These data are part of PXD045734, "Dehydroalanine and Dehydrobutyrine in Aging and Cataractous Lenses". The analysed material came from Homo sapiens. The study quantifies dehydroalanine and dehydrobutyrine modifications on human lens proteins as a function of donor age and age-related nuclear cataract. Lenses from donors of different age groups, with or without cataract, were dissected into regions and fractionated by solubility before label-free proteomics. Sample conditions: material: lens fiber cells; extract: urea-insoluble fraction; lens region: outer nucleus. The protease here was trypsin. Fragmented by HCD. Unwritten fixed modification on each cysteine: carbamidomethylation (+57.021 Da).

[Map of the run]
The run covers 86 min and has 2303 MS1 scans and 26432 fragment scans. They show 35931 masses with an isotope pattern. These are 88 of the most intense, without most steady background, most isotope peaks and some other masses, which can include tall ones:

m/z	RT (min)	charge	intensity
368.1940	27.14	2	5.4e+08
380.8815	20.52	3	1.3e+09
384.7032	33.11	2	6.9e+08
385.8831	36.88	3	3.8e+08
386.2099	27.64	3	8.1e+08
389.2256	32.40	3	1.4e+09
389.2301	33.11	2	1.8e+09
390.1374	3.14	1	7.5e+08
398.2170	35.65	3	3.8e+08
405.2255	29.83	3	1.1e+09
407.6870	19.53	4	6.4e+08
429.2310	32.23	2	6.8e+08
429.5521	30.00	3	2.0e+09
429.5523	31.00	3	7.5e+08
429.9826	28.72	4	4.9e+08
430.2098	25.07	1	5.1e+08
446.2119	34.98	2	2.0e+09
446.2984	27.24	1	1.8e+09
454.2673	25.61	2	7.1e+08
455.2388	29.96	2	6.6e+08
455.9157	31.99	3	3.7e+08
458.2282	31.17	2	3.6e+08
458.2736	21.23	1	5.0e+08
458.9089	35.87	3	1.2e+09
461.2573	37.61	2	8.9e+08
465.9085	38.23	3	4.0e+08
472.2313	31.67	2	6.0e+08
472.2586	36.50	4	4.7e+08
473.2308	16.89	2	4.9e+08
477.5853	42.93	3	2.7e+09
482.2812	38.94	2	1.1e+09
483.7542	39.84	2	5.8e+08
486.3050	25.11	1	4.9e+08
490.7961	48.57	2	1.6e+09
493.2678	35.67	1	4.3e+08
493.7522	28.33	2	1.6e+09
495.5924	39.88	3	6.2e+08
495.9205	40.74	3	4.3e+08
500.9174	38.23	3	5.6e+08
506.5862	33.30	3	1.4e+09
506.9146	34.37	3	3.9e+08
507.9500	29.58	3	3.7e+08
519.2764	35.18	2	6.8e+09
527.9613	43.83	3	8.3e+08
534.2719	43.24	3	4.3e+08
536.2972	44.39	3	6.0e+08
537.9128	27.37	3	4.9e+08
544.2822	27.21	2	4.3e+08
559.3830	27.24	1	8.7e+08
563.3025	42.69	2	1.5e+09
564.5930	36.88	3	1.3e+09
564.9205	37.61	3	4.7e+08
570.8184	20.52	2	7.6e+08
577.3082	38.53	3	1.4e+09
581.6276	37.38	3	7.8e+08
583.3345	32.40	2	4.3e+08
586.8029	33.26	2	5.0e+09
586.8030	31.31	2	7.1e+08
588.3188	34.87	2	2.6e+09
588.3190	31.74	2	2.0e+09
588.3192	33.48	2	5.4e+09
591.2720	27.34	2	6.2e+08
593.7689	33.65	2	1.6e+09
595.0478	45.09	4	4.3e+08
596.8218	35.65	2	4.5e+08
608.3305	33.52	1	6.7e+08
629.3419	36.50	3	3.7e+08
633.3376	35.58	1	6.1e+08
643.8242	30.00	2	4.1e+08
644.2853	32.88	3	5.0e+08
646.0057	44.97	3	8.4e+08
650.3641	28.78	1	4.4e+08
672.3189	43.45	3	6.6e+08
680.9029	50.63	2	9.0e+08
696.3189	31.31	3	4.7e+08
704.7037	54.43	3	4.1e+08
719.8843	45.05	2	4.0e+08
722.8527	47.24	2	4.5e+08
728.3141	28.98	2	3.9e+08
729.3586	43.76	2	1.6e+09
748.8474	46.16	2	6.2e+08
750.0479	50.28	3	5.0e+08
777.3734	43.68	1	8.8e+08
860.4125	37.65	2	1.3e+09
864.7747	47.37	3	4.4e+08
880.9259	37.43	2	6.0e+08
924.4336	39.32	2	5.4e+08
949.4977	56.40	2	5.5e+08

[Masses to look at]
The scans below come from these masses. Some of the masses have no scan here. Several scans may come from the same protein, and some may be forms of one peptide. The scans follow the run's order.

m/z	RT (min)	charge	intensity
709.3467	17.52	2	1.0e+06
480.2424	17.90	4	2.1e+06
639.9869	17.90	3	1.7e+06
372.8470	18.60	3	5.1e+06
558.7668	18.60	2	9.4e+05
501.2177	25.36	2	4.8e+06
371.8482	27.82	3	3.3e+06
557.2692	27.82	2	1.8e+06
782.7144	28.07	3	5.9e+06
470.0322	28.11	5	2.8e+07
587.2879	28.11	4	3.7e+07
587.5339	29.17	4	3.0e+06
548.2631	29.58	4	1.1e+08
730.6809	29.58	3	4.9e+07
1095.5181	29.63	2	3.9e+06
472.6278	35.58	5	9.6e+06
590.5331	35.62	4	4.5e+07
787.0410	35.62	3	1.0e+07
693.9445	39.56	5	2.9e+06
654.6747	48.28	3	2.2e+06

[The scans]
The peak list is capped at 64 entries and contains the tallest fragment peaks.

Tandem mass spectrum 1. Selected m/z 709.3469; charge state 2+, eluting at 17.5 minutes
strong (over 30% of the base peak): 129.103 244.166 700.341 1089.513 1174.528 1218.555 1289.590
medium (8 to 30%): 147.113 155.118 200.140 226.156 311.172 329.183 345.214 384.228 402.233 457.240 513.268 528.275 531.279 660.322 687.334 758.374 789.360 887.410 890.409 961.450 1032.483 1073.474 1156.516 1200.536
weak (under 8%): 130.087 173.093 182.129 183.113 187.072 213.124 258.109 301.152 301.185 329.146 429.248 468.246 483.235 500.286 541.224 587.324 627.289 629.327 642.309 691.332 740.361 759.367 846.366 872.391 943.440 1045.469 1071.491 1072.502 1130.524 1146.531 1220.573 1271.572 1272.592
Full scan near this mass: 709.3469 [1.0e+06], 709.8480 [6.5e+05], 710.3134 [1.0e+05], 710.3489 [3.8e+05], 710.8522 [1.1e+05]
Peptide matches:
- KAEGAATEEEGTPK	99%
Protein: Brain acid soluble protein 1 (BASP1, P80723)
Ion assignments:
- y1+, 147.11
- y2+, 244.17
- y3+, 345.21
- y4+, 402.23
- y5+, 531.28
- y6+, 660.32
- y7+, 789.36
- y8+, 890.41
- y9+, 961.45
- y10+, 1032.48
- y11+, 1089.51
- y12+, 1218.56
- y13+, 1289.59
- b2+, 200.14
- b3+, 329.18
- b5+, 457.24
- b6+, 528.28
- b7+, 629.33
- b8+, 758.37
- b9+, 887.41
- b11+, 1073.47
- b12+, 1174.53
- b13+, 1271.57
- y1-H2O+, 129.10
- y1-NH3+, 130.09
- y2-H2O+, 226.16
- y4-H2O+, 384.23
- y5-H2O+, 513.27
- y6-H2O+, 642.31
- y8-H2O+, 872.39
- y9-H2O+, 943.44
- y11-H2O+, 1071.49
- y12-H2O+, 1200.54
- b2-H2O+, 182.13
- b2-NH3+, 183.11
- b3-H2O+, 311.17
- b8-H2O+, 740.36
- b12-H2O+, 1156.52
- b13-H2O++, 627.29
- a3+, 301.19
- a5+, 429.25
- a6+, 500.29
- a12+, 1146.53
- p-H2O++, 700.34
- int(AT), 173.09
- int(EG), 187.07
- int(AEG), 258.11
- int(GAAT), 301.15
- int(AEGA), 329.15
- y11-H2O+ M+1, 1072.50

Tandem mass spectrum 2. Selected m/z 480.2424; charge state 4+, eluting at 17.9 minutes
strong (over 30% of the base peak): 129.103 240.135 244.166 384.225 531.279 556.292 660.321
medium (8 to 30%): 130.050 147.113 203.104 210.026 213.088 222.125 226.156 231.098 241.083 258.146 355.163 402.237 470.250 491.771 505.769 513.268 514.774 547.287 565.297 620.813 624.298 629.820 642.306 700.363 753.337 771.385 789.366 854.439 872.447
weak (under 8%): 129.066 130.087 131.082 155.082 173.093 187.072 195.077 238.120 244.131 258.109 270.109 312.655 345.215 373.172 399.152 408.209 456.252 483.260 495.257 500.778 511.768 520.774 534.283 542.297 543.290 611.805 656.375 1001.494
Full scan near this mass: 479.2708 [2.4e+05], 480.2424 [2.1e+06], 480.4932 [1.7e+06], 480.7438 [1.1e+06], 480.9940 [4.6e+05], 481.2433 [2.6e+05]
Relative to scan 1, the neutral mass is about 500.26 Da heavier. Recurring here: that scan's y1+, y2+, y3+, y4+, y5+, y6+ and y7+.
Peptide matches:
- EKDKKAEGAATEEEGTPK	99%
Protein: Brain acid soluble protein 1 (BASP1, P80723)
Ion assignments:
- y1+, 147.11
- y2+, 244.17
- y3+, 345.22
- y4+, 402.24
- y5+, 531.28
- y6+, 660.32
- y7+, 789.37
- b2+, 258.15
- b3+, 373.17
- b10++, 514.77
- b11++, 565.30
- b12++, 629.82
- y1-H2O+, 129.10
- y1-NH3+, 130.09
- y2-H2O+, 226.16
- y4-H2O+, 384.23
- y5-H2O+, 513.27
- y6-H2O+, 642.31
- b2-H2O+, 240.14
- b3-H2O+, 355.16
- b4-H2O+, 483.26
- b9-H2O++, 470.25
- b10-H2O++, 505.77
- b11-H2O++, 556.29
- b12-H2O++, 620.81
- int(GA), 129.07
- int(AT-H2O), 155.08
- int(AT), 173.09
- int(EG), 187.07
- int(TE-CO), 203.10
- int(TE-H2O), 213.09
- int(TE), 231.10
- int(KD), 244.13
- int(AEG), 258.11

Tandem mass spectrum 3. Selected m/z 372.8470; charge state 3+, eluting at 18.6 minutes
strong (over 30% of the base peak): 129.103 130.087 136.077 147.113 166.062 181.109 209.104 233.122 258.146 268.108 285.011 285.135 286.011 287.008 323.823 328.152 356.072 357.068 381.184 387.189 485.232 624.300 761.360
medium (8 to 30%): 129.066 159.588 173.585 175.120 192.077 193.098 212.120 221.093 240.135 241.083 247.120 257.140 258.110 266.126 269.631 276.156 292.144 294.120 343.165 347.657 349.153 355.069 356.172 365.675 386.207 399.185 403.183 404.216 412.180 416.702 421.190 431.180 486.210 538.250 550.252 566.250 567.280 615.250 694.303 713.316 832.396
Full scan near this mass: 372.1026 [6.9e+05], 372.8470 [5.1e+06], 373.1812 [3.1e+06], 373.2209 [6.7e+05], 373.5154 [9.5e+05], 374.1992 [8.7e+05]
Peptide matches:
- FHAHGYQEK	99%
Protein: Beta-crystallin B2 (CRYBB2, P43320)
Ion assignments:
- y1+, 147.11
- y2+, 276.16
- y3+, 404.22
- y4+, 567.28
- y5+, 624.30
- y6+, 761.36
- y6++, 381.18
- y7+, 832.40
- y7++, 416.70
- y8++, 485.23
- y8+++, 323.82
- b2+, 285.14
- b3+, 356.17
- b4++, 247.12
- b5+, 550.25
- b6+, 713.32
- b7++, 421.19
- y1-H2O+, 129.10
- y1-NH3+, 130.09
- y2-H2O+, 258.15
- y3-H2O+, 386.21
- y3-NH3+, 387.19
- a2+, 257.14
- int(AHG), 266.13
- int(GYQ), 349.15
- int(HAHG), 403.18
- int(HGYQ), 486.21
- immonium Y, 136.08

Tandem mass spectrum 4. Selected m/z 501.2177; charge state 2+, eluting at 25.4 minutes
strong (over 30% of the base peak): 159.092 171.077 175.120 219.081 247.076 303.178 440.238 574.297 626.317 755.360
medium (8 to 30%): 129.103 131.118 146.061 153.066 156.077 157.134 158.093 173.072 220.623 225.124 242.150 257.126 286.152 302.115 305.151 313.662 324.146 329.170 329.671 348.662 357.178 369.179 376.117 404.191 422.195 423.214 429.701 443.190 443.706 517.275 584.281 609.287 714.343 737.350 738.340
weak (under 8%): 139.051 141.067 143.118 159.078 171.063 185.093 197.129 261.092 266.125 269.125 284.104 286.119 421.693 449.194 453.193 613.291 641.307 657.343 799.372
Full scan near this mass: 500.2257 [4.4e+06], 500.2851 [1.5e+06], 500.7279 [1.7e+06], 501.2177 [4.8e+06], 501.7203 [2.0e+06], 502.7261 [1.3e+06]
Peptide matches:
- DMQ(+0.98)WHQR	99%
Protein: Beta-crystallin B2 (CRYBB2, P43320)
Ion assignments:
- y1+, 175.12
- y2+, 303.18
- y3+, 440.24
- y4+, 626.32
- y4++, 313.66
- y5+, 755.36
- y6++, 443.71
- b2+, 247.08
- b3+, 376.12
- y1-NH3+, 158.09
- y2-NH3+, 286.15
- y3-NH3+, 423.21
- y4-NH3+, 609.29
- y4-NH3++, 305.15
- y5-NH3+, 738.34
- a2+, 219.08
- int(MQ(+0.98)), 261.09
- int(HQ), 266.13
- int(WH), 324.15
- int(Q(+0.98)WH), 453.19
- immonium W, 159.09

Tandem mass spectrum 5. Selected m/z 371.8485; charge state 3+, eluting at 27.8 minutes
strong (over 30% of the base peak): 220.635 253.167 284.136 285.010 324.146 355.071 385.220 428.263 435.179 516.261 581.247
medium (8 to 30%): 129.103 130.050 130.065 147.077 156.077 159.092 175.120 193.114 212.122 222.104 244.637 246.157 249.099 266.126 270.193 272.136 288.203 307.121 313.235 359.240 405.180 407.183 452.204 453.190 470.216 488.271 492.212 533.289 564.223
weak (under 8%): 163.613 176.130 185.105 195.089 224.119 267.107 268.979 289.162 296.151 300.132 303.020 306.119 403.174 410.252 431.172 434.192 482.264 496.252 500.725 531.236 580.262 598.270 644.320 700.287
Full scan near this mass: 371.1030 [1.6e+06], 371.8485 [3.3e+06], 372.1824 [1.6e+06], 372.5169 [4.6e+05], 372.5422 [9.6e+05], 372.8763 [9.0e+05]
Peptide matches:
- IRDMQWHQ	99%
Protein: Beta-crystallin B2 (CRYBB2, P43320)
Ion assignments:
- y1+, 147.08
- y2+, 284.14
- y3+, 470.22
- y4+, 598.27
- y7++, 500.73
- b2+, 270.19
- b3+, 385.22
- b3++, 193.11
- b4+, 516.26
- b5+, 644.32
- y1-NH3+, 130.05
- y2-H2O+, 266.13
- y2-NH3+, 267.11
- y3-H2O+, 452.20
- y3-NH3+, 453.19
- y4-H2O+, 580.26
- y4-NH3+, 581.25
- y7-NH3++, 492.21
- b2-NH3+, 253.17
- int(RDM), 403.17
- int(RDMQ), 531.24
- immonium W, 159.09

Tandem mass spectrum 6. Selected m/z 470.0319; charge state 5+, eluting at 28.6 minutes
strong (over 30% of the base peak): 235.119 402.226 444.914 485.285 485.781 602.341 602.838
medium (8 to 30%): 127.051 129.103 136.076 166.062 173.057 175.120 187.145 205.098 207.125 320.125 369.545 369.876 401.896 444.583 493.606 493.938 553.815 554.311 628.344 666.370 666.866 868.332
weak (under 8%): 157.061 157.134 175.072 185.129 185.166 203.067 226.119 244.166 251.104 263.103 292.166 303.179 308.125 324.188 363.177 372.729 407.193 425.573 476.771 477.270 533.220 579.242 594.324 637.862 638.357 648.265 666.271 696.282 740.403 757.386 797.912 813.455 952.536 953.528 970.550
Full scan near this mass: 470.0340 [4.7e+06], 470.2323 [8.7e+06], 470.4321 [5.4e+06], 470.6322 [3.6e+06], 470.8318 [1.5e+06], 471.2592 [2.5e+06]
Peptide matches:
- GDYKDSSDFGAPHPQVQSVRR	99%
Protein: Beta-crystallin B2 (CRYBB2, P43320)
Ion assignments:
- y1+, 175.12
- y6++, 372.73
- y8++, 485.29
- y9++, 553.82
- y9+++, 369.55
- y10++, 602.34
- y10+++, 401.90
- y11++, 637.86
- y11+++, 425.57
- y12++, 666.37
- y12+++, 444.58
- y13+++, 493.61
- b2+, 173.06
- b5+, 579.24
- b6+, 666.27
- b8+, 868.33
- y8-NH3+, 952.54
- y8-NH3++, 476.77
- b6-H2O+, 648.27
- a3+, 308.13
- int(GAP), 226.12
- int(DFG), 320.13
- int(HPQ), 363.18
- int(DYK), 407.19
- immonium Y, 136.08
- y9+++ M+1, 369.88
- y10+++ M+1, 402.23
- y12+++ M+1, 444.91
- y8-NH3++ M+1, 477.27
- y10++ M+1, 602.84
- y12++ M+1, 666.87

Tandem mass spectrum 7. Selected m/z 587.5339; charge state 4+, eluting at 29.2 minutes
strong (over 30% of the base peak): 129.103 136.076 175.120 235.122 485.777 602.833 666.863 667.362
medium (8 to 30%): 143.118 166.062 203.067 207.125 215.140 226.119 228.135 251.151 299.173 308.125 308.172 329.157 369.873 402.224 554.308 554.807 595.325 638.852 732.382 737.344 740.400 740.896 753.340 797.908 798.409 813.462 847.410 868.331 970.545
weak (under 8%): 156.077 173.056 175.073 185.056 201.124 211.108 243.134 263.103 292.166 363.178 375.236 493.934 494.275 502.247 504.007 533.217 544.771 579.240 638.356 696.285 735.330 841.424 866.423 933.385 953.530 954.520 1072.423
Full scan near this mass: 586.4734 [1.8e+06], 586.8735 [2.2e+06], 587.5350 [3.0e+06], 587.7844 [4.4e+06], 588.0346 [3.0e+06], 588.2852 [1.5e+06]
Against scan 6, this peptide measures about 0.98 Da heavier. Recurring here: that scan's b2+, b5+, b8+ and y1+. Shifted by that mass, divided by the ion's charge: scan 6's y8++ to 485.78, y9++ to 554.31, y9+++ to 369.87, y10++ to 602.83, y10+++ to 402.22.
Peptide matches:
- GDYKDSSDFGAPHPQVQ(+0.98)SVRR	55%
- GDYKDSSDFGAPHPQ(+0.98)VQSVRR	40%
Localization is not certain.
Protein: Beta-crystallin B2 (CRYBB2, P43320)
Ion assignments under the best match:
- y1+, 175.12
- y8+, 970.55
- y8++, 485.78
- y9++, 554.31
- y9+++, 369.87
- y10++, 602.83
- y10+++, 402.22
- y11++, 638.36
- y12++, 666.86
- y13++, 740.40
- y13+++, 493.93
- y14++, 797.91
- y15++, 841.42
- b2+, 173.06
- b5+, 579.24
- b8+, 868.33
- b10+, 1072.42
- a3+, 308.13
- int(SS), 175.07
- int(DS-H2O), 185.06
- int(DS), 203.07
- int(PH-CO), 207.13
- int(PQ), 226.12
- int(QV), 228.14
- int(PH), 235.12
- int(DF), 263.10
- int(YK), 292.17
- int(HPQ), 363.18
- immonium Y, 136.08
- y9++ M+1, 554.81
- y12++ M+1, 667.36
- y13++ M+1, 740.90
- y14++ M+1, 798.41

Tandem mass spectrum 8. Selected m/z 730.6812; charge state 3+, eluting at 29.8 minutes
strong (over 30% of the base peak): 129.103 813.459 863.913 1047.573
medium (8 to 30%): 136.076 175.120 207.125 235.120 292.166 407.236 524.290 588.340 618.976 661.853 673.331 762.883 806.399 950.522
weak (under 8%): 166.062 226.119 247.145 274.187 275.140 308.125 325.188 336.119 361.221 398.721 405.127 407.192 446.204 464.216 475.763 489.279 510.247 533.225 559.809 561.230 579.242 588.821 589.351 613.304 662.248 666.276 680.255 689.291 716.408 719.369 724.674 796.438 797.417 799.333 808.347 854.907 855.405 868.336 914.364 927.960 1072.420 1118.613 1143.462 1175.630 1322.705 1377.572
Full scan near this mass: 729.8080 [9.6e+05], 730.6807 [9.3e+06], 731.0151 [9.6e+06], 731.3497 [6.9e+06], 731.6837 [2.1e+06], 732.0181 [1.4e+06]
Relative to scan 6, the neutral mass is about 156.10 Da lighter. The peaks in common include scan 6's b5+, b6+, b8+ and y1+. Moved by the same mass, divided by the ion's charge: scan 6's y8++ to 407.24 (y7++ here), y9++ to 475.76 (y8++ here), y10++ to 524.29 (y9++ here), y11++ to 559.81 (y10++ here).
Peptide matches:
- GDYKDSSDFGAPHPQVQSVR	99%
Protein: Beta-crystallin B2 (CRYBB2, P43320)
Ion assignments:
- y1+, 175.12
- y2+, 274.19
- y3+, 361.22
- y4+, 489.28
- y6+, 716.41
- y7+, 813.46
- y7++, 407.24
- y8+, 950.52
- y8++, 475.76
- y9+, 1047.57
- y9++, 524.29
- y10+, 1118.61
- y10++, 559.81
- y11+, 1175.63
- y12+, 1322.71
- y12++, 661.85
- y13++, 719.37
- y14++, 762.88
- y15++, 806.40
- y16++, 863.91
- y17++, 927.96
- y17+++, 618.98
- y18+++, 673.33
- b3+, 336.12
- b4+, 464.22
- b5+, 579.24
- b6+, 666.28
- b8+, 868.34
- b10+, 1072.42
- b11+, 1143.46
- b13+, 1377.57
- b13++, 689.29
- y7-NH3+, 796.44
- y7-NH3++, 398.72
- y16-H2O++, 854.91
- y16-NH3++, 855.41
- b4-H2O+, 446.20
- b5-H2O+, 561.23
- a3+, 308.13
- p-H2O+++, 724.67
- int(PH-CO), 207.13
- int(PQ), 226.12
- int(PH), 235.12
- int(YK), 292.17
- int(PQV), 325.19
- int(DSSD), 405.13
- int(DYK), 407.19
- immonium Y, 136.08

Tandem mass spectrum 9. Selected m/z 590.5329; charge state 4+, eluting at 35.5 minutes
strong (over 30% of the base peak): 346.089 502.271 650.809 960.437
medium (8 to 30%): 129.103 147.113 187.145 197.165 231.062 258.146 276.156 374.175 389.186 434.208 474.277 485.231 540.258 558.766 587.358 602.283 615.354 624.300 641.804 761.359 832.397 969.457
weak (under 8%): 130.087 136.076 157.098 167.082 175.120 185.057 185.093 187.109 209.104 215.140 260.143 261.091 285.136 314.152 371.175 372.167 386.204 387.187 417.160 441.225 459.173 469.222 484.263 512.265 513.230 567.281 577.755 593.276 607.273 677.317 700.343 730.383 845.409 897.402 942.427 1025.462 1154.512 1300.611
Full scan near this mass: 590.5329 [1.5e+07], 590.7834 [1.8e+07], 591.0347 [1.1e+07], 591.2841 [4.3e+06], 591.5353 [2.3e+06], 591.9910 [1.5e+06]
Compared with scan 3, this peptide measures about 1242.58 Da heavier. Shared peaks include that scan's y1+, y2+, y4+, y5+, y6+, y7+ and y8++.
Peptide matches:
- KMEIIDDDVPSFHAHGYQEK	99%
Protein: Beta-crystallin B2 (CRYBB2, P43320)
Ion assignments:
- y1+, 147.11
- y2+, 276.16
- y4+, 567.28
- y5+, 624.30
- y6+, 761.36
- y7+, 832.40
- y8+, 969.46
- y8++, 485.23
- y9++, 558.77
- y10++, 602.28
- y11+, 1300.61
- y11++, 650.81
- y11+++, 434.21
- y12++, 700.34
- b2+, 260.14
- b3+, 389.19
- b4+, 502.27
- b5+, 615.35
- b6+, 730.38
- b7+, 845.41
- b8+, 960.44
- y1-H2O+, 129.10
- y1-NH3+, 130.09
- y2-H2O+, 258.15
- y3-H2O+, 386.20
- y3-NH3+, 387.19
- y5-NH3+, 607.27
- y10-H2O++, 593.28
- y11-H2O++, 641.80
- b3-H2O+, 371.18
- b4-H2O+, 484.26
- b8-H2O+, 942.43
- a4+, 474.28
- a5+, 587.36
- int(PS-CO), 157.10
- int(PS-H2O), 167.08
- int(PS), 185.09
- int(HA), 209.10
- int(DD), 231.06
- int(ME), 261.09
- int(FH), 285.14
- int(DDD), 346.09
- int(SFH), 372.17
- int(MEI), 374.18
- int(IDDD), 459.17
- int(PSFH), 469.22
- int(PSFHA), 540.26
- int(PSFHAH), 677.32
- immonium Y, 136.08

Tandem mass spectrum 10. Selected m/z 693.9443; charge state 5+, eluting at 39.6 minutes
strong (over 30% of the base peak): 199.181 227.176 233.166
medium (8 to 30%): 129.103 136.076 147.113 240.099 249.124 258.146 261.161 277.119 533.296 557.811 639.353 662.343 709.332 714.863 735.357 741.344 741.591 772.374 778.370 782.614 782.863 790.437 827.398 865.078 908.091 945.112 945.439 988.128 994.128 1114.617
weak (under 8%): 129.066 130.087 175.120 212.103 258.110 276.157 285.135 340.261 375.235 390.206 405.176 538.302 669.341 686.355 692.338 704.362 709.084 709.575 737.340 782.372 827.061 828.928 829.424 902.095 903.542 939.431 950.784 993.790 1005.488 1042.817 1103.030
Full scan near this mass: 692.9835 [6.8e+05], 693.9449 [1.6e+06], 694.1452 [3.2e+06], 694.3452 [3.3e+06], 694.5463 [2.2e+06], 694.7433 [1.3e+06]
Peptide matches:
- IIIFEQENFQGHSHELN(+0.98)GPCPNLKETGVEK	98%
Protein: Beta-crystallin B2 (CRYBB2, P43320)
Ion assignments:
- y1+, 147.11
- y2+, 276.16
- y5+, 533.30
- y6+, 662.34
- y7+, 790.44
- y10+, 1114.62
- y10++, 557.81
- y12++, 686.36
- y13++, 714.86
- y15++, 828.93
- y18++, 1005.49
- y20+++, 735.36
- y22+++, 827.06
- y23+++, 865.08
- y24+++, 908.09
- y25+++, 950.78
- y26+++, 993.79
- y27+++, 1042.82
- b2+, 227.18
- b3+, 340.26
- b13++, 772.37
- y1-H2O+, 129.10
- y1-NH3+, 130.09
- y2-H2O+, 258.15
- a2+, 199.18
- int(PN), 212.10
- int(IF-CO), 233.17
- int(EQ-H2O), 240.10
- int(FE-CO), 249.12
- int(EQ), 258.11
- int(IF), 261.16
- int(FE), 277.12
- int(IFE), 390.21
- int(FEQ), 405.18
- y22+++ M+1, 827.40
- y15++ M+1, 829.42
- y26+++ M+1, 994.13

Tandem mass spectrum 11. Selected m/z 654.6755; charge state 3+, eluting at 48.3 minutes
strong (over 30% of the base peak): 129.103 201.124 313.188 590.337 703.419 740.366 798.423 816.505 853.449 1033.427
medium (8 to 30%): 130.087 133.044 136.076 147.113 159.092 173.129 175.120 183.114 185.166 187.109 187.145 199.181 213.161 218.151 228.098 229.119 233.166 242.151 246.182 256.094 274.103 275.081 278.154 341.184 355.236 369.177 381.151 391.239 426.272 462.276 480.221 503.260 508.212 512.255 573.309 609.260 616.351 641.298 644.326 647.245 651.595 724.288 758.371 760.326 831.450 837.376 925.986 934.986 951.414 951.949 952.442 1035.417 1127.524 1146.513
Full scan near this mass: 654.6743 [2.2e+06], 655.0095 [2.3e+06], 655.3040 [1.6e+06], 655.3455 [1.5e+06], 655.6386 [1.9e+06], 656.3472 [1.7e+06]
Peptide matches:
- DGTIKENCDLIIQAIMK	99%
Protein: Single-pass membrane and coiled-coil domain-containing protein 3 (SMCO3, A2RU48)
Ion assignments:
- y1+, 147.11
- y2+, 278.15
- y3+, 391.24
- y4+, 462.28
- y5+, 590.34
- y6+, 703.42
- y7+, 816.51
- b3+, 274.10
- b6+, 644.33
- b7+, 758.37
- b9+, 1033.43
- b10+, 1146.51
- y1-H2O+, 129.10
- y1-NH3+, 130.09
- y5-NH3+, 573.31
- b3-H2O+, 256.09
- b4-H2O+, 369.18
- b7-H2O+, 740.37
- b9-H2O++, 508.21
- int(IQA), 313.19
- int(IIQ), 355.24
- int(IIQA), 426.27
- immonium C(cam), 133.04
Apparently also in the isolation window: DHGAVEDLGGCLVEYMAK, charge 3, m/z 655.30; its peaks: y2+ 218.15, b4+ 381.15, b5+ 480.22, y4+ 512.26, y5+ 641.30, b7+ 724.29, b8+ 837.38, y7+ 853.45, b10+ 951.41, y10+ 1127.52

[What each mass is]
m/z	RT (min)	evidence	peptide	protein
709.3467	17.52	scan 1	KAEGAATEEEGTPK	BASP1
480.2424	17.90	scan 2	EKDKKAEGAATEEEGTPK	BASP1
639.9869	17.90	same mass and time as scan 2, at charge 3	EKDKKAEGAATEEEGTPK	BASP1
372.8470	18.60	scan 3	FHAHGYQEK	CRYBB2
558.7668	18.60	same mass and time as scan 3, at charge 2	FHAHGYQEK	CRYBB2
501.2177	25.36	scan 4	DMQ(+0.98)WHQR	CRYBB2
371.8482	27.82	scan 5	IRDMQWHQ	CRYBB2
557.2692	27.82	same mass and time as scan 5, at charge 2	IRDMQWHQ	CRYBB2
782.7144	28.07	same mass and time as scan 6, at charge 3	GDYKDSSDFGAPHPQVQSVRR	CRYBB2
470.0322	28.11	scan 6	GDYKDSSDFGAPHPQVQSVRR	CRYBB2
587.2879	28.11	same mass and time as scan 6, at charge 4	GDYKDSSDFGAPHPQVQSVRR	CRYBB2
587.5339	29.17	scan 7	GDYKDSSDFGAPHPQVQ(+0.98)SVRR (site uncertain)	CRYBB2
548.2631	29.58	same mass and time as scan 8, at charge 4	GDYKDSSDFGAPHPQVQSVR	CRYBB2
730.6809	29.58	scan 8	GDYKDSSDFGAPHPQVQSVR	CRYBB2
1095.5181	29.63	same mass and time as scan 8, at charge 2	GDYKDSSDFGAPHPQVQSVR	CRYBB2
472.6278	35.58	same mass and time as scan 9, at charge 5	KMEIIDDDVPSFHAHGYQEK	CRYBB2
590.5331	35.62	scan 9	KMEIIDDDVPSFHAHGYQEK	CRYBB2
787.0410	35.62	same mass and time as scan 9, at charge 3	KMEIIDDDVPSFHAHGYQEK	CRYBB2
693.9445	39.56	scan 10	IIIFEQENFQGHSHELN(+0.98)GPCPNLKETGVEK	CRYBB2
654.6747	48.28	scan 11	DGTIKENCDLIIQAIMK	SMCO3

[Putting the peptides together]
- Scans 1 and 2: 2 peptides of Brain acid soluble protein 1 (BASP1, P80723). These scans cover residues 21-38 of its 227 residues.
- Scans 3, 4, 5, 6, 7, 8, 9 and 10: 7 peptides of Beta-crystallin B2 (CRYBB2, P43320). These scans cover residues 19-48, 121-140 and 169-198 of its 205 residues.